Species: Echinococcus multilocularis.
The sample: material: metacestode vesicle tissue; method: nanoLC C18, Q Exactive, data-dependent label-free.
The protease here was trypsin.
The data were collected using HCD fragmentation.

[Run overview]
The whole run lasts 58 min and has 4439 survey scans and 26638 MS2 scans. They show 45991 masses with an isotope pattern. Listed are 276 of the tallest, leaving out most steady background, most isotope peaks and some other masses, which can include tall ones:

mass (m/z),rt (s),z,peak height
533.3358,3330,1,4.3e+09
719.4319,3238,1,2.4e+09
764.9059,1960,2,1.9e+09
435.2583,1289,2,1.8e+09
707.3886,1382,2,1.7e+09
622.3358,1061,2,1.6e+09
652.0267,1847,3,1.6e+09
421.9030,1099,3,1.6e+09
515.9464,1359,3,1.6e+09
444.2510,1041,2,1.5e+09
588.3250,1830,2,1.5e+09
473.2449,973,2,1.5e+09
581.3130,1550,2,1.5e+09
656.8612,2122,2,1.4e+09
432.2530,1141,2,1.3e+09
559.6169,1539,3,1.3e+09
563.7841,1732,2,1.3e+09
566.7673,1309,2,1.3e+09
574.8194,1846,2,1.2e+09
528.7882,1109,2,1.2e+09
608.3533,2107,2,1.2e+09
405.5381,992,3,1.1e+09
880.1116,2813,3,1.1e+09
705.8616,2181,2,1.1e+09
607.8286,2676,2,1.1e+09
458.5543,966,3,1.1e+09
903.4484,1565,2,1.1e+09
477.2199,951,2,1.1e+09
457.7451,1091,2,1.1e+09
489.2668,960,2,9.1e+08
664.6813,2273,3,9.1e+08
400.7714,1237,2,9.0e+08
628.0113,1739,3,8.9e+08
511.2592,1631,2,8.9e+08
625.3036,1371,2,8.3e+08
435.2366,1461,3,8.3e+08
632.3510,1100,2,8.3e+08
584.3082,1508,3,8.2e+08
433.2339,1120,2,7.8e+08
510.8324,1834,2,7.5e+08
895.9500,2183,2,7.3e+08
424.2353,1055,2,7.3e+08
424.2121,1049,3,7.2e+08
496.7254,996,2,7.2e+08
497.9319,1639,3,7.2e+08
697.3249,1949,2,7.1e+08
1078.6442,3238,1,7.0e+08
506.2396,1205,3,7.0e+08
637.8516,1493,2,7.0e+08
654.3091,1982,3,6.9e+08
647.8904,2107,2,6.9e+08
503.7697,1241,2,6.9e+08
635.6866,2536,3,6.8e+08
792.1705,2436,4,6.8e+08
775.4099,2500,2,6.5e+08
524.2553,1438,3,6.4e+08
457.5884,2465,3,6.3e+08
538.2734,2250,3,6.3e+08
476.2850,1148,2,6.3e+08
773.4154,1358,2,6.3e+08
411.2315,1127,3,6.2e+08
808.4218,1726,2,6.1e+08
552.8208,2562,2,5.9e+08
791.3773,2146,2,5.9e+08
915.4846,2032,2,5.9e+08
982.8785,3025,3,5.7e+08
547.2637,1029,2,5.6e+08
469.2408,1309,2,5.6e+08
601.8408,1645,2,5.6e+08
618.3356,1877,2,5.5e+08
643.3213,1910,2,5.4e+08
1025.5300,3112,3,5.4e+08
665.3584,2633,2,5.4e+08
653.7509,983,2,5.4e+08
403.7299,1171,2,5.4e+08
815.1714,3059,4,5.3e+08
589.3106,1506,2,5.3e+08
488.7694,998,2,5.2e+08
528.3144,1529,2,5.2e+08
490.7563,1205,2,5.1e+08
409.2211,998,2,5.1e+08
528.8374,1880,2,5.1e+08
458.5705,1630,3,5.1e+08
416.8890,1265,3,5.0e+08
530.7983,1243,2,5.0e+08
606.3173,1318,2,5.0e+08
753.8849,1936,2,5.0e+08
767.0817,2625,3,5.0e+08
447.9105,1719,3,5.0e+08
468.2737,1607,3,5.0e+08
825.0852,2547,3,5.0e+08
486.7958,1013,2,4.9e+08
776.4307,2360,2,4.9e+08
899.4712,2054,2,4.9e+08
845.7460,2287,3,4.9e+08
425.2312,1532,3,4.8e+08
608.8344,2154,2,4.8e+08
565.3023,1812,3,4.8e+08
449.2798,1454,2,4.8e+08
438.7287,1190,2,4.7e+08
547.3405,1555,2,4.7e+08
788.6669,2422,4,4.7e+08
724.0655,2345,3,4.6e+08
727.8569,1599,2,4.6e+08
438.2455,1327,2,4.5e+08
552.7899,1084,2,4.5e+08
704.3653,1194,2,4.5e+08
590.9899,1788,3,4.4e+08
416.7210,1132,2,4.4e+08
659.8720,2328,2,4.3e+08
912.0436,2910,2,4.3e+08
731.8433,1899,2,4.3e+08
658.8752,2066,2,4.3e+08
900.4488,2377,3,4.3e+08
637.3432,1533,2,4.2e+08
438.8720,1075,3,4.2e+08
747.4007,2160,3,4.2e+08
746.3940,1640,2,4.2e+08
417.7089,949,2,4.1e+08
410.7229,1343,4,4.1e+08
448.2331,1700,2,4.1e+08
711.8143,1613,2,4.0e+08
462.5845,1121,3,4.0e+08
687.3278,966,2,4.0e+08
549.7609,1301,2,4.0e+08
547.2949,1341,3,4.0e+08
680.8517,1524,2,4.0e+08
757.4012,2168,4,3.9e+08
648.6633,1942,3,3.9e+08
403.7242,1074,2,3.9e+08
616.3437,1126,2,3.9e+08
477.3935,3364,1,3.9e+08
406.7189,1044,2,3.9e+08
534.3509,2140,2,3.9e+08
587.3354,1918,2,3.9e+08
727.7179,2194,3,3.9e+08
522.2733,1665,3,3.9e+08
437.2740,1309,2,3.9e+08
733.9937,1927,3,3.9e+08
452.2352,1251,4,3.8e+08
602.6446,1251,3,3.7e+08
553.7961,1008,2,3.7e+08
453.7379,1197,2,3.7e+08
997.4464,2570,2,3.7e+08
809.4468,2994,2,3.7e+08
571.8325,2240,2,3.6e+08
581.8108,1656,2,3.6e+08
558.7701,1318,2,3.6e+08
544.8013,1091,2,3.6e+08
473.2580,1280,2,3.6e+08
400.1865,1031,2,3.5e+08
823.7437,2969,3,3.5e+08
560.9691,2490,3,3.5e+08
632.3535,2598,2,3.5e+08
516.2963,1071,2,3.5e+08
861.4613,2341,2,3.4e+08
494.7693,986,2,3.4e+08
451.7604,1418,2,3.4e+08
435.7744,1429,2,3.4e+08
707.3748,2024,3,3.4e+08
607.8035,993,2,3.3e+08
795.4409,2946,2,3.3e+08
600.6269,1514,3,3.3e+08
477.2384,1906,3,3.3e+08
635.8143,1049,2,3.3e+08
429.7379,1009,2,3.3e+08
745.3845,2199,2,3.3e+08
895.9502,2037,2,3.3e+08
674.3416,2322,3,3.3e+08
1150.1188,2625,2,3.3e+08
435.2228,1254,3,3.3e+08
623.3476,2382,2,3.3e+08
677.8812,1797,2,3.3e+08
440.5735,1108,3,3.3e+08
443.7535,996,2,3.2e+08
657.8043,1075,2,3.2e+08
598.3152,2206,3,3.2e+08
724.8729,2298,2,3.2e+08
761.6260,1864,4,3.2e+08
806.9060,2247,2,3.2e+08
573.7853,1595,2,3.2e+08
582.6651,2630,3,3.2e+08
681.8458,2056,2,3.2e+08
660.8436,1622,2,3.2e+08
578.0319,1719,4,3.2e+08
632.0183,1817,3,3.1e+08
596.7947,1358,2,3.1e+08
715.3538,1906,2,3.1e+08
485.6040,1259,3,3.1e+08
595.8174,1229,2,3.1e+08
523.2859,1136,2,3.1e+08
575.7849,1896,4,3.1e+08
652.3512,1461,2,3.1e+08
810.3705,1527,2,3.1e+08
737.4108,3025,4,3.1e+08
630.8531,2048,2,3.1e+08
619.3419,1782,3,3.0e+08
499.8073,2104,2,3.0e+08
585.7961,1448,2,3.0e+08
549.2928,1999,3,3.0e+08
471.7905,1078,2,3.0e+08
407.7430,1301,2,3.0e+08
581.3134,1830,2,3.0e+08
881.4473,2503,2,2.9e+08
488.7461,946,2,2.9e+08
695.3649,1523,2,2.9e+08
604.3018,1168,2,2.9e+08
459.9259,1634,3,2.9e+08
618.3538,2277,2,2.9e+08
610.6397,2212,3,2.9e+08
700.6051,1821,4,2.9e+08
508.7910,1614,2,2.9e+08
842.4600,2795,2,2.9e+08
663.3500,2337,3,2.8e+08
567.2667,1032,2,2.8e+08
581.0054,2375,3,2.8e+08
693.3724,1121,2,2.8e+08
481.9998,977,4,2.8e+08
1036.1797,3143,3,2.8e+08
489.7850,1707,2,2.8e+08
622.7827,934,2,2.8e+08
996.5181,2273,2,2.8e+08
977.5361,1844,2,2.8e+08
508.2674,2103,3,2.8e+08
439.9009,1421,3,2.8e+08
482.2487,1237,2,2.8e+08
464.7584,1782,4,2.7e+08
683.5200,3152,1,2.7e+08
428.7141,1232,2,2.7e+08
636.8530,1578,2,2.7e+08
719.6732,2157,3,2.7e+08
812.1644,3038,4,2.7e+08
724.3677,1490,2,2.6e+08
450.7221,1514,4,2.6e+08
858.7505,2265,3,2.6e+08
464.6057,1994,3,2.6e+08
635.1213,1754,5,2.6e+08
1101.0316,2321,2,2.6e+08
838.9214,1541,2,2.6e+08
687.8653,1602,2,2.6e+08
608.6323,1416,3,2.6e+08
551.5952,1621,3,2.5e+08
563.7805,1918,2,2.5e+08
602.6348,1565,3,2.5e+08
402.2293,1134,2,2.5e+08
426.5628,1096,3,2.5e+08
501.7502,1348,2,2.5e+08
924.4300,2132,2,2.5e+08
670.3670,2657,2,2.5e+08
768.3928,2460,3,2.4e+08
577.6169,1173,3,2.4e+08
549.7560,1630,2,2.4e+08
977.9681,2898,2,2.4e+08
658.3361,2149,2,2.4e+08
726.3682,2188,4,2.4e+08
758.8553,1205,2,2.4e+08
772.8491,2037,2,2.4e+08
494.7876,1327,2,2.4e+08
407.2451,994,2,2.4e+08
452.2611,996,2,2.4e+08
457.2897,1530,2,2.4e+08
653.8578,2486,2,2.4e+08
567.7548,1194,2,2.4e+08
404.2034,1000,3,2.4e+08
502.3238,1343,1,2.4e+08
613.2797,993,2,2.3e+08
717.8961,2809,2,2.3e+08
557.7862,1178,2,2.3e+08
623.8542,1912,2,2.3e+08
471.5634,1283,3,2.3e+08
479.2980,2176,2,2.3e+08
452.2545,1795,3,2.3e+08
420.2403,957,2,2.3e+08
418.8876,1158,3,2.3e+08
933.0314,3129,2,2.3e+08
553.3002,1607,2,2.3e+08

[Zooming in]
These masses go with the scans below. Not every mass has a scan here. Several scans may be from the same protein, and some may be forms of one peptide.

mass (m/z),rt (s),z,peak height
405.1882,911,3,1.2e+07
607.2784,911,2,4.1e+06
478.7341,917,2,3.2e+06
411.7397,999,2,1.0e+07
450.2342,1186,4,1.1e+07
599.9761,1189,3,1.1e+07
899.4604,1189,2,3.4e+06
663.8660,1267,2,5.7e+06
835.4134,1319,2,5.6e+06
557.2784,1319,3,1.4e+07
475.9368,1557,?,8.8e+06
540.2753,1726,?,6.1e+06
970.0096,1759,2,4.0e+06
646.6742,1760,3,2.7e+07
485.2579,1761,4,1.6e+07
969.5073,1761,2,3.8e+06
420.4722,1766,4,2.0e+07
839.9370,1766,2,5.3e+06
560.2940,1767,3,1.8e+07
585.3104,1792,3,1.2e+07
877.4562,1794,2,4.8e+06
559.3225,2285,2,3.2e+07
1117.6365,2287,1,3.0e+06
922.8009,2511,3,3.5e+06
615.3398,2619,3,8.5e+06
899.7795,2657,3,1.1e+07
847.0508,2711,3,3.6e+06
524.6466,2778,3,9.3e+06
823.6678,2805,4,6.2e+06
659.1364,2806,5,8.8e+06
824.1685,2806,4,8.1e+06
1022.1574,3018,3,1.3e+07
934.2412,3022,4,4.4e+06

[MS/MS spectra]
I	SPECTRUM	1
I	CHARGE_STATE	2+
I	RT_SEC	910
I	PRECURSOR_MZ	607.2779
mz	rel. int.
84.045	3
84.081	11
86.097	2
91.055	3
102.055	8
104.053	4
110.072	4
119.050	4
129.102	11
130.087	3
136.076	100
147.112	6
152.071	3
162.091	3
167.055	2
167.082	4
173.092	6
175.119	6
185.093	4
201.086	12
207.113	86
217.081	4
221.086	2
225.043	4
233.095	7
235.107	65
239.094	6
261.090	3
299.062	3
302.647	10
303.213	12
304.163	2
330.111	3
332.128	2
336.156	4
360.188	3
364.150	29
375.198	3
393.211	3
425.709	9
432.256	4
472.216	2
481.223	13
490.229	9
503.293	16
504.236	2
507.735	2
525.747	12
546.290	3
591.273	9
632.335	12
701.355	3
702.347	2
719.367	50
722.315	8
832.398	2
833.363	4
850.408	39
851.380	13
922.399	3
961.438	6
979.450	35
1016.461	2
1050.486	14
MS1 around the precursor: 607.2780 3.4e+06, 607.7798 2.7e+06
Top candidate: YAEMSEAERK - 0.99
Source protein: Obg-like ATPase 1 (A0A068Y7Q6)
Annotated peaks: [(147.112, "y1"), (303.213, "y2"), (432.256, "y3"), (503.293, "y4"), (632.335, "y5"), (719.367, "y6"), (360.188, "y6++"), (850.408, "y7"), (425.709, "y7++"), (979.450, "y8"), (490.229, "y8++"), (1050.486, "y9"), (525.747, "y9++"), (235.107, "b2"), (364.150, "b3"), (129.102, "y1-H2O"), (130.087, "y1-NH3"), (701.355, "y6-H2O"), (702.347, "y6-NH3"), (832.398, "y7-H2O"), (961.438, "y8-H2O"), (481.223, "y8-H2O++"), (207.113, "a2"), (336.156, "a3"), (173.092, "AE-CO internal"), (201.086, "AE internal"), (217.081, "SE internal"), (233.095, "EM-CO internal"), (261.090, "EM internal"), (332.128, "AEM internal"), (84.045, "immonium E-H2O"), (84.081, "immonium K-NH3"), (102.055, "immonium E"), (104.053, "immonium M"), (136.076, "immonium Y")]

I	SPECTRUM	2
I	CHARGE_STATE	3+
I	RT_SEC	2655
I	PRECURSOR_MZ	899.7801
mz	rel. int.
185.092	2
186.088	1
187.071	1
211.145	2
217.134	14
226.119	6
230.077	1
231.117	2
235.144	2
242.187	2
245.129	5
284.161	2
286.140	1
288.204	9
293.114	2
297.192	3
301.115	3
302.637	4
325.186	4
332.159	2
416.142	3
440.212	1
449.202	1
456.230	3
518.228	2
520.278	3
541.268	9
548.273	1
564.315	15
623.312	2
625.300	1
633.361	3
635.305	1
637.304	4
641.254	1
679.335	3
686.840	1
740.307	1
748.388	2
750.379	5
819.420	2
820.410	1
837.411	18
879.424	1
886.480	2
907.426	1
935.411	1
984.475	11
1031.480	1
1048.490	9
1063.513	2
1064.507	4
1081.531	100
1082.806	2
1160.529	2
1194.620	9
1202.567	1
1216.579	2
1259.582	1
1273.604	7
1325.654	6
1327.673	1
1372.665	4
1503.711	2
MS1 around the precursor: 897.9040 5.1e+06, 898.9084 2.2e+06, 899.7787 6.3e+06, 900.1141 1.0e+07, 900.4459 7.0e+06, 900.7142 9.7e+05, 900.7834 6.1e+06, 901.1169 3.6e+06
Top candidate: IKEYVDANDPGAVMIPFSADFELR - 0.99
Source protein: Obg-like ATPase 1 (A0A068Y7Q6)
Annotated peaks: [(288.204, "y2"), (564.315, "y4"), (679.335, "y5"), (750.379, "y6"), (837.411, "y7"), (984.475, "y8"), (1081.531, "y9"), (541.268, "y9++"), (1194.620, "y10"), (1325.654, "y11"), (242.187, "b2"), (633.361, "b5"), (748.388, "b6"), (819.420, "b7"), (1048.490, "b9"), (1202.567, "b11"), (1273.604, "b12"), (637.304, "b12++"), (1372.665, "b13"), (686.840, "b13++"), (1503.711, "b14"), (1063.513, "y9-H2O"), (1064.507, "y9-NH3"), (1031.480, "b9-NH3"), (186.088, "AN internal"), (187.071, "DA internal"), (211.145, "IP internal"), (217.134, "PF-CO internal"), (226.119, "PGA internal"), (230.077, "ND internal"), (231.117, "VM internal"), (245.129, "PF internal"), (286.140, "VDA internal"), (293.114, "EY internal"), (301.115, "DAN internal"), (325.186, "PGAV internal"), (332.159, "PFS internal"), (416.142, "DAND internal"), (449.202, "YVDA internal"), (456.230, "PGAVM internal"), (520.278, "KEYV internal")]

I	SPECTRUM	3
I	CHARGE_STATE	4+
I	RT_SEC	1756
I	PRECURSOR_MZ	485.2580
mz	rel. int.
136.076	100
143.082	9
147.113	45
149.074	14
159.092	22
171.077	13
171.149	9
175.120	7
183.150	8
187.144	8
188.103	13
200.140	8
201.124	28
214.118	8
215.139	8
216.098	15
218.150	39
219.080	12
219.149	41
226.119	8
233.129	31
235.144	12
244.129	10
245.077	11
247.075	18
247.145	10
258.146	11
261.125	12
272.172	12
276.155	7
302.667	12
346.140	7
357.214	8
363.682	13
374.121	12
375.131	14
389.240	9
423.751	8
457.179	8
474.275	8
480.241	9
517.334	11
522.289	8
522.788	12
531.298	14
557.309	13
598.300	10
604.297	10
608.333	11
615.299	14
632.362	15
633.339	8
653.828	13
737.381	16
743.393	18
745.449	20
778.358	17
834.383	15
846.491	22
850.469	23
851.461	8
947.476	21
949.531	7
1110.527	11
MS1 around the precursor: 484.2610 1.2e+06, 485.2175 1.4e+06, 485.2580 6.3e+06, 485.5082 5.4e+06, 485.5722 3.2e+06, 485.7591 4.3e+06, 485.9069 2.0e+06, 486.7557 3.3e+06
Top candidate: LKDEEYVNTTLDKLEK - 0.99
Source protein: Obg-like ATPase 1 (A0A068Y7Q6)
Annotated peaks: [(147.113, "y1"), (276.155, "y2"), (389.240, "y3"), (517.334, "y4"), (632.362, "y5"), (745.449, "y6"), (846.491, "y7"), (423.751, "y7++"), (474.275, "y8++"), (531.298, "y9++"), (357.214, "b3"), (615.299, "b5"), (778.358, "b6"), (653.828, "b11++"), (258.146, "y2-H2O"), (522.289, "y9-H2O++"), (522.788, "y9-NH3++"), (374.121, "DEE internal"), (136.076, "immonium Y")]
Probably co-isolated: MQDMVLEKFDAK, 3+, precursor 485.57. Ions: y2 218.150, b3 375.131, y6 737.381, y7 850.469, y8 949.531

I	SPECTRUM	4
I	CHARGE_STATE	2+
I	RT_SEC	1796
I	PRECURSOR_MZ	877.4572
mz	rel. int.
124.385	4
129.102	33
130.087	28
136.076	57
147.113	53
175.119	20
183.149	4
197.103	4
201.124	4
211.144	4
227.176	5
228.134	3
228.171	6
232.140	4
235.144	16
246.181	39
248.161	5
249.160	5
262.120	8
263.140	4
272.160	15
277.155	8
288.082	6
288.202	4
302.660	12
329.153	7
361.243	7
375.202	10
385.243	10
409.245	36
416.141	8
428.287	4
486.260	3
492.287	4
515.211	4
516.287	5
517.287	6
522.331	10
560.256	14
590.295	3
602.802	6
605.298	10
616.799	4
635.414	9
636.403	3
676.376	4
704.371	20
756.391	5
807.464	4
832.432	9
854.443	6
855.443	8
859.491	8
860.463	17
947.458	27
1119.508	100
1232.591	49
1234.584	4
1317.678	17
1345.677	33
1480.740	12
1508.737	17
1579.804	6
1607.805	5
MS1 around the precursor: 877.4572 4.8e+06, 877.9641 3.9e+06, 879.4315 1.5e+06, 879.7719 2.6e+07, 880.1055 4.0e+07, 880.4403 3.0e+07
Top candidate: GRDYIVQDGDIIYVK - 0.99
Source protein: Obg-like ATPase 1 (A0A068Y7Q6)
Annotated peaks: [(147.113, "y1"), (246.181, "y2"), (409.245, "y3"), (522.331, "y4"), (635.414, "y5"), (807.464, "y7"), (329.153, "b3"), (704.371, "b6"), (832.432, "b7"), (947.458, "b8"), (1119.508, "b10"), (560.256, "b10++"), (1232.591, "b11"), (616.799, "b11++"), (1345.677, "b12"), (1508.737, "b13"), (1607.805, "b14"), (129.102, "y1-H2O"), (130.087, "y1-NH3"), (228.171, "y2-H2O"), (197.103, "b2-NH3"), (676.376, "a6"), (1317.678, "a12"), (1480.740, "a13"), (1579.804, "a14"), (227.176, "II internal"), (228.134, "VQ internal"), (235.144, "YV-CO internal"), (249.160, "YI-CO internal"), (263.140, "YV internal"), (277.155, "YI internal"), (288.082, "DGD internal"), (416.141, "QDGD internal"), (136.076, "immonium Y")]

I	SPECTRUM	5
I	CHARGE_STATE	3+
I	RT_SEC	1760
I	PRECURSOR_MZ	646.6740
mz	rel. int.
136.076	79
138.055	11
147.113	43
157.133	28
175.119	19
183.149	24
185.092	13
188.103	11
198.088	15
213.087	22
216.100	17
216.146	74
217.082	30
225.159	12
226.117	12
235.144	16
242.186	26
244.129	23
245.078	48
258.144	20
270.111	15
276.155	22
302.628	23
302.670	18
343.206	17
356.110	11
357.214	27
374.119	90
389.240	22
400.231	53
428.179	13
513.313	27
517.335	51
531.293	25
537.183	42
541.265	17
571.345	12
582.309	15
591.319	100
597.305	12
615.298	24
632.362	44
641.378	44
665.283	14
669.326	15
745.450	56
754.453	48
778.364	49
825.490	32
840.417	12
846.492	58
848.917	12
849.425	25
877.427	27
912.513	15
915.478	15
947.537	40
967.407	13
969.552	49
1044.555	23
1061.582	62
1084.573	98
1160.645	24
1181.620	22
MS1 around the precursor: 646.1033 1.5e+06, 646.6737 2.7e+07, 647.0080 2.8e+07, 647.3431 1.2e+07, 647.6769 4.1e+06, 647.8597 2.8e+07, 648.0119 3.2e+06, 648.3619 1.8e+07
The same neutral mass as scan 3, in a different charge state and at about the same time. Shared peaks include that scan's y1, y2, y3, y4, y5, y6, y7 and y9++.
Top candidate: LKDEEYVNTTLDKLEK - 0.99
Source protein: Obg-like ATPase 1 (A0A068Y7Q6)
Annotated peaks: [(147.113, "y1"), (276.155, "y2"), (389.240, "y3"), (517.335, "y4"), (632.362, "y5"), (745.450, "y6"), (846.492, "y7"), (947.537, "y8"), (1061.582, "y9"), (531.293, "y9++"), (1160.645, "y10"), (848.917, "y14++"), (242.186, "b2"), (357.214, "b3"), (615.298, "b5"), (778.364, "b6"), (877.427, "b7"), (258.144, "y2-H2O"), (1044.555, "y9-NH3"), (225.159, "b2-NH3"), (356.110, "DEE-H2O internal"), (374.119, "DEE internal"), (537.183, "DEEY internal"), (136.076, "immonium Y")]

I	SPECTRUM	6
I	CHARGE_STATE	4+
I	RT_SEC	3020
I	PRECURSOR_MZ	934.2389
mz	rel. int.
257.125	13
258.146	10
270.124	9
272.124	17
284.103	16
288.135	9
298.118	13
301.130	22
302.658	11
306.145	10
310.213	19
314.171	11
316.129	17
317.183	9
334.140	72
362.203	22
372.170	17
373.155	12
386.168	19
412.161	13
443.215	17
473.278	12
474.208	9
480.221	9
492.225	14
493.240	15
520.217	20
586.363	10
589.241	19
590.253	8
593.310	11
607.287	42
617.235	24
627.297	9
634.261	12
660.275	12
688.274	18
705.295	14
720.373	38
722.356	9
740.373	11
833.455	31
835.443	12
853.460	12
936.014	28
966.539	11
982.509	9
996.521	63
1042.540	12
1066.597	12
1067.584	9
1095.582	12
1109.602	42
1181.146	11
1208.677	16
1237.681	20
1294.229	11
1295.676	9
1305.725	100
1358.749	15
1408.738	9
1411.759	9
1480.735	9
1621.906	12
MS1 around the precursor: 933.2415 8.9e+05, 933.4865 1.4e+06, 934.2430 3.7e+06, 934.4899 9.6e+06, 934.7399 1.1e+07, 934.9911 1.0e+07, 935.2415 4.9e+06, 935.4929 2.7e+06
Top candidate: FGEWNAAEIEILNDHLFITSKPVIYLINMSQK - 0.99
Source protein: Obg-like ATPase 1 (A0A068Y7Q6)
Annotated peaks: [(362.203, "y3"), (493.240, "y4"), (607.287, "y5"), (720.373, "y6"), (833.455, "y7"), (996.521, "y8"), (1109.602, "y9"), (1208.677, "y10"), (1305.725, "y11"), (1621.906, "y14"), (1066.597, "y18++"), (1181.146, "y20++"), (1237.681, "y21++"), (1294.229, "y22++"), (1358.749, "y23++"), (334.140, "b3"), (520.217, "b4"), (634.261, "b5"), (705.295, "b6"), (258.146, "y2-NH3"), (590.253, "y5-NH3"), (316.129, "b3-H2O"), (617.235, "b5-NH3"), (688.274, "b6-NH3"), (306.145, "a3"), (492.225, "a4"), (257.125, "NAA internal"), (272.124, "AAE internal"), (301.130, "WN internal"), (310.213, "PVI internal"), (314.171, "AEI internal"), (317.183, "TSK internal"), (386.168, "NAAE internal"), (443.215, "AEIE internal"), (473.278, "PVIY internal"), (480.221, "LNDH internal"), (586.363, "PVIYL internal")]

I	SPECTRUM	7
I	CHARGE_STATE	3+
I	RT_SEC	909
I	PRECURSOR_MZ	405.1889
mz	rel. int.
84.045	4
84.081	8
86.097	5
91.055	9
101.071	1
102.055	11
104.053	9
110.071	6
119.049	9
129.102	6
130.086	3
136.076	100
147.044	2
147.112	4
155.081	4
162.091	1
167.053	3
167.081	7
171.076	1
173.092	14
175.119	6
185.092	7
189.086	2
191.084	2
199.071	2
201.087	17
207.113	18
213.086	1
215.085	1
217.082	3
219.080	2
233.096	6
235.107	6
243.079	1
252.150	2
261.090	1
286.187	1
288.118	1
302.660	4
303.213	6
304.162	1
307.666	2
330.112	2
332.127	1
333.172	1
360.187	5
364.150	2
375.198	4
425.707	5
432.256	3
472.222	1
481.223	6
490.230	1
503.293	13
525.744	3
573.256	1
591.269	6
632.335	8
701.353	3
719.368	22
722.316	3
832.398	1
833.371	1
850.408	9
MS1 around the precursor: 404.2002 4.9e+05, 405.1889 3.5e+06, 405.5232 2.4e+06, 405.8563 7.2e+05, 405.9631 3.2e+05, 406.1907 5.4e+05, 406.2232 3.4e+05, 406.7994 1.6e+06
Same neutral mass as scan 1, in a different charge state and at about the same time. Recurring here: that scan's y4, y5, y6, y6++, y7, y7++, y8++ and y9++.
Top candidate: YAEMSEAERK - 0.99
Source protein: Obg-like ATPase 1 (A0A068Y7Q6)
Annotated peaks: [(147.112, "y1"), (303.213, "y2"), (432.256, "y3"), (503.293, "y4"), (252.150, "y4++"), (632.335, "y5"), (719.368, "y6"), (360.187, "y6++"), (850.408, "y7"), (425.707, "y7++"), (490.230, "y8++"), (525.744, "y9++"), (235.107, "b2"), (364.150, "b3"), (129.102, "y1-H2O"), (130.086, "y1-NH3"), (286.187, "y2-NH3"), (307.666, "y5-H2O++"), (701.353, "y6-H2O"), (832.398, "y7-H2O"), (481.223, "y8-H2O++"), (207.113, "a2"), (173.092, "AE-CO internal"), (189.086, "SE-CO internal"), (191.084, "MS-CO internal"), (199.071, "SE-H2O internal"), (201.087, "AE internal"), (217.082, "SE internal"), (219.080, "MS internal"), (233.096, "EM-CO internal"), (243.079, "EM-H2O internal"), (261.090, "EM internal"), (288.118, "SEA internal"), (332.127, "AEM internal"), (84.045, "immonium E-H2O"), (84.081, "immonium K-NH3"), (102.055, "immonium E"), (104.053, "immonium M"), (136.076, "immonium Y")]

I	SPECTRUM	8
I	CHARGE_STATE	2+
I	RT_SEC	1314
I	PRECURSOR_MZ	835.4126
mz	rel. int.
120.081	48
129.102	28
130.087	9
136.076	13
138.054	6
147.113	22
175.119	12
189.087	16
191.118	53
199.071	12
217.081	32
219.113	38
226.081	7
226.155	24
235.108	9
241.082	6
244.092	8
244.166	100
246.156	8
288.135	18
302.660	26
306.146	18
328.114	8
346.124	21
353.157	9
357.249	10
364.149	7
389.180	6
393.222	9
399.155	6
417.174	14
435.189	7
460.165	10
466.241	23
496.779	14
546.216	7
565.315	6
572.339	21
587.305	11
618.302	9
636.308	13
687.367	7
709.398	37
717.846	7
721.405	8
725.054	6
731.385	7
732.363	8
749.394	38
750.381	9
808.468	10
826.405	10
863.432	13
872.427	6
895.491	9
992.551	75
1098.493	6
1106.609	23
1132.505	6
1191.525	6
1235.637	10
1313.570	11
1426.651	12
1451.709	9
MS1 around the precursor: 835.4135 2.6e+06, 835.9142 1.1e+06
Top candidate: AFSEENPSVHSQLPK - 0.99
Source protein: Obg-like ATPase 1 (A0A068Y7Q6)
Annotated peaks: [(147.113, "y1"), (244.166, "y2"), (357.249, "y3"), (572.339, "y5"), (709.398, "y6"), (808.468, "y7"), (895.491, "y8"), (992.551, "y9"), (496.779, "y9++"), (1235.637, "y11"), (1451.709, "y13"), (219.113, "b2"), (306.146, "b3"), (435.189, "b4"), (1098.493, "b10"), (1313.570, "b12"), (1426.651, "b13"), (129.102, "y1-H2O"), (130.087, "y1-NH3"), (226.155, "y2-H2O"), (717.846, "y13-NH3++"), (288.135, "b3-H2O"), (417.174, "b4-H2O"), (546.216, "b5-H2O"), (191.118, "a2"), (826.405, "prec-H2O++"), (189.087, "SE-CO internal"), (199.071, "SE-H2O internal"), (217.081, "SE internal"), (226.081, "EN-H2O internal"), (235.108, "FS internal"), (244.092, "EN internal"), (328.114, "SEE-H2O internal"), (346.124, "SEE internal"), (353.157, "HSQ internal"), (364.149, "FSE internal"), (460.165, "SEEN internal"), (466.241, "HSQL internal"), (636.308, "PSVHSQ internal"), (120.081, "immonium F")]

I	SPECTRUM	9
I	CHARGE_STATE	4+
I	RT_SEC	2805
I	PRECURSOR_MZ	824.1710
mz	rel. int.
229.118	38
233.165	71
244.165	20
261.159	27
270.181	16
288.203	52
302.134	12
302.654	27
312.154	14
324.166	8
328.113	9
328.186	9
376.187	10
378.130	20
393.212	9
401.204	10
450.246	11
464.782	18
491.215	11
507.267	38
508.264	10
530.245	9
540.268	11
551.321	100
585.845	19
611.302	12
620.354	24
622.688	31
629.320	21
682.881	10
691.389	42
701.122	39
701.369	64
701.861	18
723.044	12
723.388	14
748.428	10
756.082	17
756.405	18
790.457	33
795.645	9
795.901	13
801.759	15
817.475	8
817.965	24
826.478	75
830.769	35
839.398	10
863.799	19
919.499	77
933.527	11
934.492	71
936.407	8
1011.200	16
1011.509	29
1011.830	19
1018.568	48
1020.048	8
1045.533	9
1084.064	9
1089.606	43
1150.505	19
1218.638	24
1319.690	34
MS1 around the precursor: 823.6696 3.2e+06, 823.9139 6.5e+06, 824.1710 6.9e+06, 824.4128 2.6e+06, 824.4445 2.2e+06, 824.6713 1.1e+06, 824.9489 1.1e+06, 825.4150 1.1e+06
Top candidate: IFDDPDVSHVEGDVDPIRDLEIIREELR via the M+2 peak - 0.90
Source protein: Obg-like ATPase 1 (A0A068Y7Q6)
Annotated peaks: [(288.203, "y2"), (464.782, "y7++"), (585.845, "y9++"), (826.478, "y13++"), (551.321, "y13+++"), (933.527, "y15++"), (622.688, "y15+++"), (1084.064, "y18++"), (723.044, "y18+++"), (756.082, "y19+++"), (801.759, "y20+++"), (830.769, "y21+++"), (863.799, "y22+++"), (934.492, "y24+++"), (261.159, "b2"), (376.187, "b3"), (491.215, "b4"), (817.475, "y13-H2O++"), (817.965, "y13-NH3++"), (233.165, "a2"), (229.118, "VE internal"), (302.134, "DVS internal"), (312.154, "PDV internal"), (324.166, "VSH internal"), (328.113, "DDP internal"), (378.130, "FDD internal")]

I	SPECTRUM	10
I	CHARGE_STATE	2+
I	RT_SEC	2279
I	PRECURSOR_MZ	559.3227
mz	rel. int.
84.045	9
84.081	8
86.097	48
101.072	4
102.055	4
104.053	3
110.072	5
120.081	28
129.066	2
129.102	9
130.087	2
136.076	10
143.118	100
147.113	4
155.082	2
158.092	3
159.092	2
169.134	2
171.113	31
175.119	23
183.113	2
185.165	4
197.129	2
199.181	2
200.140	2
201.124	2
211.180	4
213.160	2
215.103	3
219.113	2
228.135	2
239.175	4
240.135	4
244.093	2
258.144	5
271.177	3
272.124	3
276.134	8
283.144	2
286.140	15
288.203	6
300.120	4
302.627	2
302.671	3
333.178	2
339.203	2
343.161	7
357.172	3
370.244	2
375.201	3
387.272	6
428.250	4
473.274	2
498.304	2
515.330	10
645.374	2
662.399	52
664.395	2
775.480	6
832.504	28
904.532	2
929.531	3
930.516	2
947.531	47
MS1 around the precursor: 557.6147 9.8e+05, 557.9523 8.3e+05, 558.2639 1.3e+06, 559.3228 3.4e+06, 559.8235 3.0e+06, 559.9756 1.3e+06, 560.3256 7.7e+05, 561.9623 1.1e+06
Top candidate: AVDGIFQVLR - 0.99
Source protein: Obg-like ATPase 1 (A0A068Y7Q6)
Annotated peaks: [(175.119, "y1"), (288.203, "y2"), (387.272, "y3"), (515.330, "y4"), (662.399, "y5"), (775.480, "y6"), (832.504, "y7"), (947.531, "y8"), (171.113, "b2"), (286.140, "b3"), (343.161, "b4"), (158.092, "y1-NH3"), (271.177, "y2-NH3"), (370.244, "y3-NH3"), (498.304, "y4-NH3"), (645.374, "y5-NH3"), (143.118, "a2"), (258.144, "a3"), (185.165, "VL-CO internal"), (200.140, "QV-CO internal"), (213.160, "VL internal"), (215.103, "VD internal"), (228.135, "QV internal"), (272.124, "VDG internal"), (276.134, "FQ internal"), (375.201, "FQV internal"), (84.045, "immonium Q-NH3"), (86.097, "immonium L/I"), (101.072, "immonium Q"), (120.081, "immonium F")]

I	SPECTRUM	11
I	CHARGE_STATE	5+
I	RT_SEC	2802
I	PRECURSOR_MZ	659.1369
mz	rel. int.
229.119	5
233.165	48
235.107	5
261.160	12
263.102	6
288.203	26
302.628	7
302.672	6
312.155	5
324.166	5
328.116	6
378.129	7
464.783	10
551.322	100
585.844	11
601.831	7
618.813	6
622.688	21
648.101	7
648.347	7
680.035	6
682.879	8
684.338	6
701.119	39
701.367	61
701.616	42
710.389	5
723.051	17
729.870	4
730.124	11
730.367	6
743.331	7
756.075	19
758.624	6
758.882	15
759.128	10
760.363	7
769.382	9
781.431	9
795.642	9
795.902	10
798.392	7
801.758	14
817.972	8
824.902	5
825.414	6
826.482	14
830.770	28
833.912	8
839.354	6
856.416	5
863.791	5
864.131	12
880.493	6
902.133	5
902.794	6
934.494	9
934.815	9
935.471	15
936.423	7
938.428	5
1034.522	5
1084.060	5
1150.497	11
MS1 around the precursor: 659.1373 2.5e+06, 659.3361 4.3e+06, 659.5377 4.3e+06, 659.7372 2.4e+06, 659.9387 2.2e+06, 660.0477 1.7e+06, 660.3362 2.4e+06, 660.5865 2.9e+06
Top candidate: IFDDPDVSHVEGDVDPIRDLEIIREELR - 0.99
Source protein: Obg-like ATPase 1 (A0A068Y7Q6)
Annotated peaks: [(288.203, "y2"), (464.783, "y7++"), (585.844, "y9++"), (826.482, "y13++"), (551.322, "y13+++"), (622.688, "y15+++"), (680.035, "y17+++"), (1084.060, "y18++"), (723.051, "y18+++"), (756.075, "y19+++"), (801.758, "y20+++"), (830.770, "y21+++"), (863.791, "y22+++"), (902.133, "y23+++"), (934.494, "y24+++"), (261.160, "b2"), (817.972, "y13-NH3++"), (233.165, "a2"), (229.119, "VE internal"), (235.107, "FD-CO internal"), (263.102, "FD internal"), (312.155, "PDV internal"), (324.166, "VSH internal"), (328.116, "DDP internal"), (378.129, "FDD internal"), (864.131, "y22+++ M+1")]

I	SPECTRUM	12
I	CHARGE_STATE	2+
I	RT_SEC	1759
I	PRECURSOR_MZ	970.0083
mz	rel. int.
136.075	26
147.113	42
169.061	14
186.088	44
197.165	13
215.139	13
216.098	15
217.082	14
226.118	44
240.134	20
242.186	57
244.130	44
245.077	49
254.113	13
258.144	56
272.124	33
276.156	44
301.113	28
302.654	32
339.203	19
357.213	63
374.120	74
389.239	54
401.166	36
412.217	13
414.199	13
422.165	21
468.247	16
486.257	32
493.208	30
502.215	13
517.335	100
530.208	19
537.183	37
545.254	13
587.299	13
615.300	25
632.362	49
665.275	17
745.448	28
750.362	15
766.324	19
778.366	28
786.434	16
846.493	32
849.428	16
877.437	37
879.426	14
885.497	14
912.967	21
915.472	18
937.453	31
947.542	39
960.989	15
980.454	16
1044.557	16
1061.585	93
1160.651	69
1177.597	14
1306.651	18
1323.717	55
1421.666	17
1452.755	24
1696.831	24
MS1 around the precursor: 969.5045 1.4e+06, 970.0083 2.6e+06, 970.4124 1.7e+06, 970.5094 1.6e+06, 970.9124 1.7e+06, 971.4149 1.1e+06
Top candidate: LKDEEYVNTTLDKLEK via the M+1 peak - 0.99
Source protein: Obg-like ATPase 1 (A0A068Y7Q6)
Annotated peaks: [(147.113, "y1"), (276.156, "y2"), (389.239, "y3"), (517.335, "y4"), (632.362, "y5"), (745.448, "y6"), (846.493, "y7"), (947.542, "y8"), (1061.585, "y9"), (1160.651, "y10"), (1323.717, "y11"), (1452.755, "y12"), (1696.831, "y14"), (912.967, "y15++"), (242.186, "b2"), (357.213, "b3"), (486.257, "b4"), (615.300, "b5"), (778.366, "b6"), (877.437, "b7"), (1306.651, "b11"), (258.144, "y2-H2O"), (1044.557, "y9-NH3"), (339.203, "b3-H2O"), (468.247, "b4-H2O"), (750.362, "a6"), (960.989, "prec-NH3++"), (215.139, "TL internal"), (216.098, "NT internal"), (217.082, "DE-CO internal"), (244.130, "KD internal"), (245.077, "DE internal"), (374.120, "DEE internal"), (502.215, "KDEE internal"), (537.183, "DEEY internal"), (136.075, "immonium Y")]

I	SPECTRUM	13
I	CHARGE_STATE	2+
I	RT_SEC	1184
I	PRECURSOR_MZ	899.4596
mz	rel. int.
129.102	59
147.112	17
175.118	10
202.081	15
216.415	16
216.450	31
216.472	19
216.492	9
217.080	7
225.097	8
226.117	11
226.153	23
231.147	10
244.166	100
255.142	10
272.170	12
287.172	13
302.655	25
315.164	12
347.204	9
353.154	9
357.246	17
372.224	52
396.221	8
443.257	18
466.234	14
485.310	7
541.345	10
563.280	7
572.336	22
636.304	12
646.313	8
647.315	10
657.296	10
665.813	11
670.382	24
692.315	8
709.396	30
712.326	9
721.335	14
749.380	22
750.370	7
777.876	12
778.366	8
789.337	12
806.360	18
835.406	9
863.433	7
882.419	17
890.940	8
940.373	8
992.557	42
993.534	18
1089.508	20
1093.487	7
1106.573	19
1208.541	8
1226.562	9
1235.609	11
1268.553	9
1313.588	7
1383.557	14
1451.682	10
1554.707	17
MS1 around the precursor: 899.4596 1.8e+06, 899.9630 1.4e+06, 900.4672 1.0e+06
Relative to scan 8, this peptide measures about 128.09 Da heavier. Shared peaks include that scan's y1, y2, y3, y5, y6, y9 and y13. Shifted by that mass: that scan's b2 to 347.204 (b3 here), b4 to 563.280 (b5 here), b10 to 1226.562 (b11 here).
Top candidate: KAFSEENPSVHSQLPK - 0.99
Source protein: Obg-like ATPase 1 (A0A068Y7Q6)
Annotated peaks: [(147.112, "y1"), (244.166, "y2"), (357.246, "y3"), (485.310, "y4"), (572.336, "y5"), (709.396, "y6"), (992.557, "y9"), (1106.573, "y10"), (1235.609, "y11"), (1451.682, "y13"), (835.406, "y15++"), (347.204, "b3"), (563.280, "b5"), (692.315, "b6"), (806.360, "b7"), (1089.508, "b10"), (1226.562, "b11"), (1313.588, "b12"), (657.296, "b12++"), (721.335, "b13++"), (777.876, "b14++"), (129.102, "y1-H2O"), (226.153, "y2-H2O"), (789.337, "b7-NH3"), (1208.541, "b11-H2O"), (712.326, "b13-H2O++"), (778.366, "a7"), (890.940, "prec-NH3++"), (353.154, "HSQ internal"), (466.234, "HSQL internal"), (636.304, "PSVHSQ internal")]

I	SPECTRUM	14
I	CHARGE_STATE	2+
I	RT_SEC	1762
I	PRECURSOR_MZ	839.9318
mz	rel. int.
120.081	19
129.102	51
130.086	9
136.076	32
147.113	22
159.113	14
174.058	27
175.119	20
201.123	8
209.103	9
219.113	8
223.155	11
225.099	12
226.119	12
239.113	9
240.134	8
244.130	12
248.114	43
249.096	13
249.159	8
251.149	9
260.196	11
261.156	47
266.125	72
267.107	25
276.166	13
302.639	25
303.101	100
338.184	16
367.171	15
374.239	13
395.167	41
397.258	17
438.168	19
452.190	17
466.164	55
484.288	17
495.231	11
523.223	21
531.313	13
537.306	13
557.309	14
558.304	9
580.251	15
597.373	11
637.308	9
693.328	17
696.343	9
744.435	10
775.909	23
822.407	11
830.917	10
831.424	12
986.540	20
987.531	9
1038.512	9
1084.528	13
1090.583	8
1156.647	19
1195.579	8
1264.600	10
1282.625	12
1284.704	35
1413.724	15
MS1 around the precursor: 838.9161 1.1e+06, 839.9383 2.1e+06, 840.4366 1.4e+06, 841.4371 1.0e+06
Top candidate: GAHEGAGLGNAFLSHIK - 0.90
Source protein: Obg-like ATPase 1 (A0A068Y7Q6)
Annotated peaks: [(147.113, "y1"), (260.196, "y2"), (397.258, "y3"), (484.288, "y4"), (597.373, "y5"), (744.435, "y6"), (986.540, "y9"), (1156.647, "y11"), (1284.704, "y13"), (775.909, "y15++"), (266.125, "b3"), (395.167, "b4"), (452.190, "b5"), (523.223, "b6"), (580.251, "b7"), (693.328, "b8"), (1195.579, "b13"), (1282.625, "b14"), (129.102, "y1-H2O"), (130.086, "y1-NH3"), (248.114, "b3-H2O"), (1264.600, "b14-H2O"), (367.171, "a4"), (495.231, "a6"), (831.424, "prec-NH3++"), (201.123, "LS internal"), (209.103, "AH internal"), (219.113, "AF internal"), (223.155, "HI-CO internal"), (225.099, "SH internal"), (239.113, "HE-CO internal"), (249.096, "HE-H2O internal"), (251.149, "HI internal"), (267.107, "HE internal"), (338.184, "LSH internal"), (120.081, "immonium F")]

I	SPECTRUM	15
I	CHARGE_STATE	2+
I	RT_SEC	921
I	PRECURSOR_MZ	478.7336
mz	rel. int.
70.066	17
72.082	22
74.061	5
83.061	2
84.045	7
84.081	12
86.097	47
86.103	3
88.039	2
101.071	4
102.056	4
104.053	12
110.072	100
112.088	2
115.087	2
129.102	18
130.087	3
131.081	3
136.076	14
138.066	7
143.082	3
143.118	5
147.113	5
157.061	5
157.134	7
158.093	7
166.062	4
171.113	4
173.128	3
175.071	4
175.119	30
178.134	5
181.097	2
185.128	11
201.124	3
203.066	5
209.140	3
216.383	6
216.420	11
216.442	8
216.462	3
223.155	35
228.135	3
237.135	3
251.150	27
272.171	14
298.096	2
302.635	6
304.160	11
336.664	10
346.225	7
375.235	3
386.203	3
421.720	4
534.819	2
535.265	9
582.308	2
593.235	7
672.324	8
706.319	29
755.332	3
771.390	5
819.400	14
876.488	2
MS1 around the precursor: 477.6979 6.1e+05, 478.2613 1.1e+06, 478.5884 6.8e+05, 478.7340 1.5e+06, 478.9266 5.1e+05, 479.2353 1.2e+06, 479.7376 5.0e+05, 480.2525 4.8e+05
Top candidate: HLLC(cam)EER - 0.99
Source protein: Obg-like ATPase 1 (A0A068Y7Q6)
Annotated peaks: [(175.119, "y1"), (304.160, "y2"), (593.235, "y4"), (706.319, "y5"), (819.400, "y6"), (251.150, "b2"), (158.093, "y1-NH3"), (346.225, "b3-H2O"), (223.155, "a2"), (84.045, "immonium E-H2O"), (86.097, "immonium L/I"), (102.056, "immonium E"), (110.072, "immonium H"), (112.088, "immonium R-NH3")]

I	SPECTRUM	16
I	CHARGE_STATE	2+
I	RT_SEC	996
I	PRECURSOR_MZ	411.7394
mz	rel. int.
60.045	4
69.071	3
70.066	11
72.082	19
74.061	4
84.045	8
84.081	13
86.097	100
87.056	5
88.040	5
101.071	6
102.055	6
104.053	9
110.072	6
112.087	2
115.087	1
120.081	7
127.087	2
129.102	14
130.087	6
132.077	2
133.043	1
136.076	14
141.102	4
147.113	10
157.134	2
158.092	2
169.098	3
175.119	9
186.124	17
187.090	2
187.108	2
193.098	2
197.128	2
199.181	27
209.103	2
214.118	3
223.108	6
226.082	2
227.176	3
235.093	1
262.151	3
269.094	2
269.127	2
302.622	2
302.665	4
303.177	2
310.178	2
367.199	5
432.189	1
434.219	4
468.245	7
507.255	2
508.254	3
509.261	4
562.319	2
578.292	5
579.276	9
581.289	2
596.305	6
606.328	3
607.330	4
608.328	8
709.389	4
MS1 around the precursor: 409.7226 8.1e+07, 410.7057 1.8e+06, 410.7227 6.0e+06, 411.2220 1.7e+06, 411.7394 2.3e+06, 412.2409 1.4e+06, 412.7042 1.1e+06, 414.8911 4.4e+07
Top candidate: IIQTGYK - 0.99
Source protein: Obg-like ATPase 1 (A0A068Y7Q6)
Annotated peaks: [(147.113, "y1"), (310.178, "y2"), (367.199, "y3"), (468.245, "y4"), (596.305, "y5"), (709.389, "y6"), (227.176, "b2"), (129.102, "y1-H2O"), (130.087, "y1-NH3"), (578.292, "y5-H2O"), (579.276, "y5-NH3"), (199.181, "a2"), (74.061, "immonium T"), (84.045, "immonium Q-NH3"), (84.081, "immonium K-NH3"), (86.097, "immonium L/I"), (101.071, "immonium Q"), (136.076, "immonium Y")]

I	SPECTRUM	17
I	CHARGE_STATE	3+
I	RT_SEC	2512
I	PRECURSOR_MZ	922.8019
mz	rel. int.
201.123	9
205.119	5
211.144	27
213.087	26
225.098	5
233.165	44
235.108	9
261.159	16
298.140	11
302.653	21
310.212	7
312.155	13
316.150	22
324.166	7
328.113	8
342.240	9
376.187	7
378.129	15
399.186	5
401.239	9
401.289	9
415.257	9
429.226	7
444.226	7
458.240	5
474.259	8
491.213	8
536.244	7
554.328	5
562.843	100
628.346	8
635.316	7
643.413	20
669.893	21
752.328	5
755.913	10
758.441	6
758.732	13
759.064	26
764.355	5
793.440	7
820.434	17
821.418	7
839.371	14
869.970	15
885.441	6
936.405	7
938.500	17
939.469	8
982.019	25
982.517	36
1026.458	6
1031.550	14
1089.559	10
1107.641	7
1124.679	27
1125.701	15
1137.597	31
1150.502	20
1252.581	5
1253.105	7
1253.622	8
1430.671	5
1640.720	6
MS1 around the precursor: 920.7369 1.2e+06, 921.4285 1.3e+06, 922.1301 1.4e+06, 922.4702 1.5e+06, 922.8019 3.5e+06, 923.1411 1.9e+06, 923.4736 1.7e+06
Top candidate: IFDDPDVSHVEGDVDPIRDLEIIR via the M+2 peak - 0.99
Source protein: Obg-like ATPase 1 (A0A068Y7Q6)
Annotated peaks: [(401.289, "y3"), (643.413, "y5"), (758.441, "y6"), (1124.679, "y9"), (562.843, "y9++"), (669.893, "y11++"), (755.913, "y13++"), (820.434, "y14++"), (869.970, "y15++"), (938.500, "y16++"), (982.019, "y17++"), (1031.550, "y18++"), (1137.597, "y20++"), (261.159, "b2"), (376.187, "b3"), (491.213, "b4"), (1026.458, "b9"), (1640.720, "b15"), (1107.641, "y9-NH3"), (554.328, "y9-NH3++"), (233.165, "a2"), (211.144, "PI internal"), (213.087, "DP internal"), (225.098, "SH internal"), (312.155, "PDV internal"), (324.166, "VSH internal"), (328.113, "DDP internal"), (378.129, "FDD internal"), (399.186, "PDVS internal"), (536.244, "PDVSH internal"), (635.316, "PDVSHV internal"), (982.517, "y17++ M+1")]

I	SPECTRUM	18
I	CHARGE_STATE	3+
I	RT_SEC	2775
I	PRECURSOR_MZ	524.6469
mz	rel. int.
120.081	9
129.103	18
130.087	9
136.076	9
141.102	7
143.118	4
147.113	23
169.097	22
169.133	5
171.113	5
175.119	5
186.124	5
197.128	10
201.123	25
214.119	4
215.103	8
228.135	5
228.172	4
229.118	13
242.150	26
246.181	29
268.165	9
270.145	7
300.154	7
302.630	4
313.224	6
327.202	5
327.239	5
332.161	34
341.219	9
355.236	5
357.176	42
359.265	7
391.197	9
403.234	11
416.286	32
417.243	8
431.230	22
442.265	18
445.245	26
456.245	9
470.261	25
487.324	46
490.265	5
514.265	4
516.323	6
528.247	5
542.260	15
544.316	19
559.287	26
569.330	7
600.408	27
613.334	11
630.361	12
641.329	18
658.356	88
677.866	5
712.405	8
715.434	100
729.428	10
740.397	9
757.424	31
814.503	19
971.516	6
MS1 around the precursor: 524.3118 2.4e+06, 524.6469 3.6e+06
Top candidate: VPAYLNVVDIAGLVK via the M+1 peak - 0.99
Source protein: Obg-like ATPase 1 (A0A068Y7Q6)
Annotated peaks: [(147.113, "y1"), (246.181, "y2"), (359.265, "y3"), (416.286, "y4"), (487.324, "y5"), (600.408, "y6"), (715.434, "y7"), (814.503, "y8"), (197.128, "b2"), (268.165, "b3"), (431.230, "b4"), (544.316, "b5"), (658.356, "b6"), (757.424, "b7"), (971.516, "b9"), (129.103, "y1-H2O"), (130.087, "y1-NH3"), (228.172, "y2-H2O"), (641.329, "b6-NH3"), (740.397, "b7-NH3"), (169.133, "a2"), (403.234, "a4"), (630.361, "a6"), (729.428, "a7"), (141.102, "PA-CO internal"), (143.118, "GL-CO internal"), (169.097, "PA internal"), (171.113, "GL internal"), (186.124, "NV-CO internal"), (201.123, "DI-CO internal"), (214.119, "NV internal"), (215.103, "VD internal"), (228.135, "LN internal"), (229.118, "DI internal"), (242.150, "IAG internal"), (300.154, "DIA internal"), (327.202, "LNV internal"), (332.161, "PAY internal"), (341.219, "AGLV internal"), (355.236, "IAGL internal"), (357.176, "DIAG internal"), (391.197, "YLN internal"), (445.245, "PAYL internal"), (490.265, "YLNV internal"), (559.287, "PAYLN internal"), (136.076, "immonium Y")]

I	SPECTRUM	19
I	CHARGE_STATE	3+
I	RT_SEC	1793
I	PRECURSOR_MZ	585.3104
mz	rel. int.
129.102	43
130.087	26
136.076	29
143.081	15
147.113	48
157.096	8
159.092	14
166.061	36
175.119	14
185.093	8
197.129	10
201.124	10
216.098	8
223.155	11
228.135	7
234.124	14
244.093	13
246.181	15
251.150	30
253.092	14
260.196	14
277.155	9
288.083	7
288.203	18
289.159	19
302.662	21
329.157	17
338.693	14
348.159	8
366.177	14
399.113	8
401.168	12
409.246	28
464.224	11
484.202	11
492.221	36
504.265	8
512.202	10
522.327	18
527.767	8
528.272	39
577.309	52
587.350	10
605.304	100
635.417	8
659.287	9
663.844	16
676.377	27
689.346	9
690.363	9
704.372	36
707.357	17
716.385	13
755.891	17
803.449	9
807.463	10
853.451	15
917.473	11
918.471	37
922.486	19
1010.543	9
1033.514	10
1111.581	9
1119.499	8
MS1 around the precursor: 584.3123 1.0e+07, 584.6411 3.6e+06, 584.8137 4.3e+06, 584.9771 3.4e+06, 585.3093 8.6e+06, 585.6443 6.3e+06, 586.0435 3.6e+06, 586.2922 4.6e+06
The same neutral mass as scan 4, in a different charge state and at about the same time. Shared peaks include that scan's b6, b10, y1, y2, y3, y4, y5 and y7.
Top candidate: GRDYIVQDGDIIYVK - 0.99
Source protein: Obg-like ATPase 1 (A0A068Y7Q6)
Annotated peaks: [(147.113, "y1"), (246.181, "y2"), (409.246, "y3"), (522.327, "y4"), (635.417, "y5"), (807.463, "y7"), (922.486, "y8"), (329.157, "b3"), (492.221, "b4"), (605.304, "b5"), (704.372, "b6"), (1119.499, "b10"), (129.102, "y1-H2O"), (130.087, "y1-NH3"), (1033.514, "y9-NH3"), (464.224, "a4"), (577.309, "a5"), (676.377, "a6"), (288.083, "DGD internal"), (401.168, "DGDI internal"), (136.076, "immonium Y")]

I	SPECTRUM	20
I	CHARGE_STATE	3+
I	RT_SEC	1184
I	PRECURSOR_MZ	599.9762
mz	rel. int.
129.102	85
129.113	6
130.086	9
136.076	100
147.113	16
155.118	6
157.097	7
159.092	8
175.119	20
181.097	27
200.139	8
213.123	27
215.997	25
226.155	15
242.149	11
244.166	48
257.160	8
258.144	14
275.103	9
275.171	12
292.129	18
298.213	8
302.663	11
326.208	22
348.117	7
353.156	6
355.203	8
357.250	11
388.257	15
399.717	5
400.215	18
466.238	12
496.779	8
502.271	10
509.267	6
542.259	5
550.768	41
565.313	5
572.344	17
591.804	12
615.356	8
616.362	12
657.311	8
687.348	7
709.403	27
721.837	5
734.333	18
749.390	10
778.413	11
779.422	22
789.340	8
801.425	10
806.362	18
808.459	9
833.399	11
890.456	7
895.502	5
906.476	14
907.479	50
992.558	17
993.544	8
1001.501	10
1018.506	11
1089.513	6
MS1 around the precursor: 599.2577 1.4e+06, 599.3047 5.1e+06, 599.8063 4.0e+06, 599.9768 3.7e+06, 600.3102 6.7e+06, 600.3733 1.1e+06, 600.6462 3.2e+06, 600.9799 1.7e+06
Same neutral mass as scan 13, in a different charge state and at about the same time. Shared peaks include that scan's b10, b12++, y1, y2, y3, y5, y6 and y9.
Top candidate: KAFSEENPSVHSQLPK - 0.99
Source protein: Obg-like ATPase 1 (A0A068Y7Q6)
Annotated peaks: [(147.113, "y1"), (244.166, "y2"), (357.250, "y3"), (572.344, "y5"), (709.403, "y6"), (355.203, "y6++"), (808.459, "y7"), (895.502, "y8"), (992.558, "y9"), (496.779, "y9++"), (200.139, "b2"), (806.362, "b7"), (1089.513, "b10"), (657.311, "b12++"), (129.102, "y1-H2O"), (130.086, "y1-NH3"), (226.155, "y2-H2O"), (789.340, "b7-NH3"), (353.156, "HSQ internal"), (466.238, "HSQL internal")]

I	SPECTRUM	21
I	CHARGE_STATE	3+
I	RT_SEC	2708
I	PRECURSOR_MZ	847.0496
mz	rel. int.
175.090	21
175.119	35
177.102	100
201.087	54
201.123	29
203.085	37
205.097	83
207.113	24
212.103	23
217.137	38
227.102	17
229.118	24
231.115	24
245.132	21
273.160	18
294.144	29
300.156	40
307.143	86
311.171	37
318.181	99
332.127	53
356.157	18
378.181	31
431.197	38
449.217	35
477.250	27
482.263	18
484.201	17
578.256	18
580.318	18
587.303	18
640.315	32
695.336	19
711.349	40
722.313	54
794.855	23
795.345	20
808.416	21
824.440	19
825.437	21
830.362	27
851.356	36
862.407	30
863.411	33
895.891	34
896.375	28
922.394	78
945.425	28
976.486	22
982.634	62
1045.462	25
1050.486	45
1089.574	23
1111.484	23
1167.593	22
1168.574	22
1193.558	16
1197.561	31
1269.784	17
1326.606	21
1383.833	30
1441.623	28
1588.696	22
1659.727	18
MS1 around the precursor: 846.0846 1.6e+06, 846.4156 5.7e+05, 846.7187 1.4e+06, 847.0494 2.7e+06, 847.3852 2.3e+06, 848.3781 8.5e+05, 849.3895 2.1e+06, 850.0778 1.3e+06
Top candidate: GFIMAEVMAFDEFKAEGSEAAC(cam)K via the M+1 peak - 0.99
Source protein: Obg-like ATPase 1 (A0A068Y7Q6)
Annotated peaks: [(307.143, "y2"), (378.181, "y3"), (578.256, "y5"), (722.313, "y7"), (851.356, "y8"), (922.394, "y9"), (1050.486, "y10"), (1197.561, "y11"), (1326.606, "y12"), (1441.623, "y13"), (1588.696, "y14"), (794.855, "y14++"), (1659.727, "y15"), (830.362, "y15++"), (895.891, "y16++"), (945.425, "y17++"), (205.097, "b2"), (318.181, "b3"), (449.217, "b4"), (1045.462, "b19++"), (177.102, "a2"), (175.090, "MA-CO internal"), (201.087, "AE internal"), (201.123, "EV-CO internal"), (203.085, "MA internal"), (217.137, "IM-CO internal"), (229.118, "EV internal"), (231.115, "VM internal"), (245.132, "IM internal"), (300.156, "AEV internal"), (332.127, "MAE internal"), (431.197, "MAEV internal")]

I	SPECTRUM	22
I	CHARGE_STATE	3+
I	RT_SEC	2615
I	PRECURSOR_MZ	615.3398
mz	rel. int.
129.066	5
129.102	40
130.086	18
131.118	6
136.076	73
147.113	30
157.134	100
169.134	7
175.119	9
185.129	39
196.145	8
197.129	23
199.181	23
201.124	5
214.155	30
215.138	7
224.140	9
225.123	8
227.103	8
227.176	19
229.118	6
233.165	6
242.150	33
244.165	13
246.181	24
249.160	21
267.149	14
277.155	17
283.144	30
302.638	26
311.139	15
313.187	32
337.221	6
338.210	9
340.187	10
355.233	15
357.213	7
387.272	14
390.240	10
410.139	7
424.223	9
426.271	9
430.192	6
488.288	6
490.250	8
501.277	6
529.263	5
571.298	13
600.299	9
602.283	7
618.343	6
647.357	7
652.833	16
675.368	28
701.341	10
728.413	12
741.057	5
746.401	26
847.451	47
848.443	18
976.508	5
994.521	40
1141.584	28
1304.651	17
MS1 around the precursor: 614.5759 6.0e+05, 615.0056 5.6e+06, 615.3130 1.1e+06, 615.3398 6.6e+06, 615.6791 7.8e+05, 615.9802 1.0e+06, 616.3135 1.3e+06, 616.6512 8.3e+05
Top candidate: ALQLIYFFTAGKDEVK via the M+1 peak - 0.99
Source protein: Obg-like ATPase 1 (A0A068Y7Q6)
Annotated peaks: [(147.113, "y1"), (246.181, "y2"), (490.250, "y4"), (618.343, "y5"), (675.368, "y6"), (746.401, "y7"), (847.451, "y8"), (994.521, "y9"), (1141.584, "y10"), (571.298, "y10++"), (1304.651, "y11"), (652.833, "y11++"), (185.129, "b2"), (313.187, "b3"), (426.271, "b4"), (129.102, "y1-H2O"), (130.086, "y1-NH3"), (357.213, "y3-H2O"), (976.508, "y9-H2O"), (157.134, "a2"), (129.066, "AG internal"), (199.181, "LI-CO internal"), (201.124, "EV-CO internal"), (214.155, "LQ-CO internal"), (227.176, "LI internal"), (229.118, "EV internal"), (242.150, "LQ internal"), (249.160, "IY-CO internal"), (277.155, "IY internal"), (283.144, "YF-CO internal"), (311.139, "YF internal"), (355.233, "LQL internal"), (390.240, "LIY internal"), (424.223, "IYF internal"), (430.192, "GKDE internal"), (136.076, "immonium Y")]

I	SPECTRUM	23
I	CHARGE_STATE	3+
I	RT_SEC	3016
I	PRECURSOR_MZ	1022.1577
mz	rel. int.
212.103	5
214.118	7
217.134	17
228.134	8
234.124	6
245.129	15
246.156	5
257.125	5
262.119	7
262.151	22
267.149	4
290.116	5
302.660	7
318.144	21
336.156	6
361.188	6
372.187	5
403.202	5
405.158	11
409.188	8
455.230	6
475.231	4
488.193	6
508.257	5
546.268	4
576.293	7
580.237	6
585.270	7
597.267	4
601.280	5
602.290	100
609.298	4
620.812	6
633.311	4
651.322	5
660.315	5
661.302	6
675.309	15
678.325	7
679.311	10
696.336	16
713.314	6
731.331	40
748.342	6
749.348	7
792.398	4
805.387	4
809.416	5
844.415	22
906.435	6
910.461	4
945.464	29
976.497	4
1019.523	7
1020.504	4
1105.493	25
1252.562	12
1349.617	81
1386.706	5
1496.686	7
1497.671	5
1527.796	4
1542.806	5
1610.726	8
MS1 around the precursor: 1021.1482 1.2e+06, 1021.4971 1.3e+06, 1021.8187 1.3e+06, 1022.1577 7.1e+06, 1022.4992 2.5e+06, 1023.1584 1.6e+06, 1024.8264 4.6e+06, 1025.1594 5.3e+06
Top candidate: STFFNVLTTSAAAAANFPFC(cam)TIEPNESR via the M+1 peak - 0.99
Source protein: Obg-like ATPase 1 (A0A068Y7Q6)
Annotated peaks: [(262.151, "y2"), (602.290, "y5"), (731.331, "y6"), (844.415, "y7"), (945.464, "y8"), (1105.493, "y9"), (1252.562, "y10"), (1349.617, "y11"), (675.309, "y11++"), (1496.686, "y12"), (1610.726, "y13"), (336.156, "b3"), (597.267, "b5"), (696.336, "b6"), (809.416, "b7"), (910.461, "b8"), (318.144, "b3-H2O"), (580.237, "b5-NH3"), (678.325, "b6-H2O"), (679.311, "b6-NH3"), (792.398, "b7-NH3"), (212.103, "PN internal"), (214.118, "NV internal"), (217.134, "FP-CO internal"), (234.124, "FN-CO internal"), (245.129, "FP internal"), (257.125, "AAN internal"), (262.119, "FN internal"), (361.188, "FNV internal"), (405.158, "PFC(cam) internal"), (409.188, "FFN internal"), (508.257, "FFNV internal")]

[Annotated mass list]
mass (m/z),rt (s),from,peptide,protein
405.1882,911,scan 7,YAEMSEAERK,Obg-like ATPase 1 (A0A068Y7Q6)
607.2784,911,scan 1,YAEMSEAERK,Obg-like ATPase 1 (A0A068Y7Q6)
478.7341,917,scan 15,HLLC(cam)EER,Obg-like ATPase 1 (A0A068Y7Q6)
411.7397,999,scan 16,IIQTGYK,Obg-like ATPase 1 (A0A068Y7Q6)
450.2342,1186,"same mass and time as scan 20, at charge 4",KAFSEENPSVHSQLPK,Obg-like ATPase 1 (A0A068Y7Q6)
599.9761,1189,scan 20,KAFSEENPSVHSQLPK,Obg-like ATPase 1 (A0A068Y7Q6)
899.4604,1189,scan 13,KAFSEENPSVHSQLPK,Obg-like ATPase 1 (A0A068Y7Q6)
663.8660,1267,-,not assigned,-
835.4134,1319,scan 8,AFSEENPSVHSQLPK,Obg-like ATPase 1 (A0A068Y7Q6)
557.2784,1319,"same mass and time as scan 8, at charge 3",AFSEENPSVHSQLPK,Obg-like ATPase 1 (A0A068Y7Q6)
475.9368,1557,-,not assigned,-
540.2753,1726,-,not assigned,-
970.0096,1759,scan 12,LKDEEYVNTTLDKLEK via the M+1 peak,Obg-like ATPase 1 (A0A068Y7Q6)
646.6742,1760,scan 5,LKDEEYVNTTLDKLEK,Obg-like ATPase 1 (A0A068Y7Q6)
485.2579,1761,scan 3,LKDEEYVNTTLDKLEK,Obg-like ATPase 1 (A0A068Y7Q6)
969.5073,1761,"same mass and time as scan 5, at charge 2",LKDEEYVNTTLDKLEK,Obg-like ATPase 1 (A0A068Y7Q6)
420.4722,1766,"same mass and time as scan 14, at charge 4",GAHEGAGLGNAFLSHIK,Obg-like ATPase 1 (A0A068Y7Q6)
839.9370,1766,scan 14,GAHEGAGLGNAFLSHIK,Obg-like ATPase 1 (A0A068Y7Q6)
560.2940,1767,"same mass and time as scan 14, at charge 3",GAHEGAGLGNAFLSHIK,Obg-like ATPase 1 (A0A068Y7Q6)
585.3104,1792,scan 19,GRDYIVQDGDIIYVK,Obg-like ATPase 1 (A0A068Y7Q6)
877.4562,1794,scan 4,GRDYIVQDGDIIYVK,Obg-like ATPase 1 (A0A068Y7Q6)
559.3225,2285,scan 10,AVDGIFQVLR,Obg-like ATPase 1 (A0A068Y7Q6)
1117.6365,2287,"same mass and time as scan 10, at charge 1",AVDGIFQVLR,Obg-like ATPase 1 (A0A068Y7Q6)
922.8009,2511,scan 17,IFDDPDVSHVEGDVDPIRDLEIIR via the M+2 peak,Obg-like ATPase 1 (A0A068Y7Q6)
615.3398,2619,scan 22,ALQLIYFFTAGKDEVK via the M+1 peak,Obg-like ATPase 1 (A0A068Y7Q6)
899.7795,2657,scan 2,IKEYVDANDPGAVMIPFSADFELR,Obg-like ATPase 1 (A0A068Y7Q6)
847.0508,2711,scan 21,GFIMAEVMAFDEFKAEGSEAAC(cam)K via the M+1 peak,Obg-like ATPase 1 (A0A068Y7Q6)
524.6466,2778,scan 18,VPAYLNVVDIAGLVK via the M+1 peak,Obg-like ATPase 1 (A0A068Y7Q6)
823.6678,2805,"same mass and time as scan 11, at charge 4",IFDDPDVSHVEGDVDPIRDLEIIREELR,Obg-like ATPase 1 (A0A068Y7Q6)
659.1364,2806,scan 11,IFDDPDVSHVEGDVDPIRDLEIIREELR,Obg-like ATPase 1 (A0A068Y7Q6)
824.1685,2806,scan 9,IFDDPDVSHVEGDVDPIRDLEIIREELR via the M+2 peak,Obg-like ATPase 1 (A0A068Y7Q6)
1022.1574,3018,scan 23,STFFNVLTTSAAAAANFPFC(cam)TIEPNESR via the M+1 peak,Obg-like ATPase 1 (A0A068Y7Q6)
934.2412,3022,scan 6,FGEWNAAEIEILNDHLFITSKPVIYLINMSQK,Obg-like ATPase 1 (A0A068Y7Q6)

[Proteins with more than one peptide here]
- Scans 1, 2, 3, 4, 5, 6, 7, 8, 9, 10, 11, 12, 13, 14, 15, 16, 17, 18, 19, 20, 21, 22 and 23: 17 peptides of Obg-like ATPase 1 (A0A068Y7Q6). These scans cover residues 54-81, 102-187, 209-215, 220-251, 264-335, 359-381 and 390-404 of its 414 residues.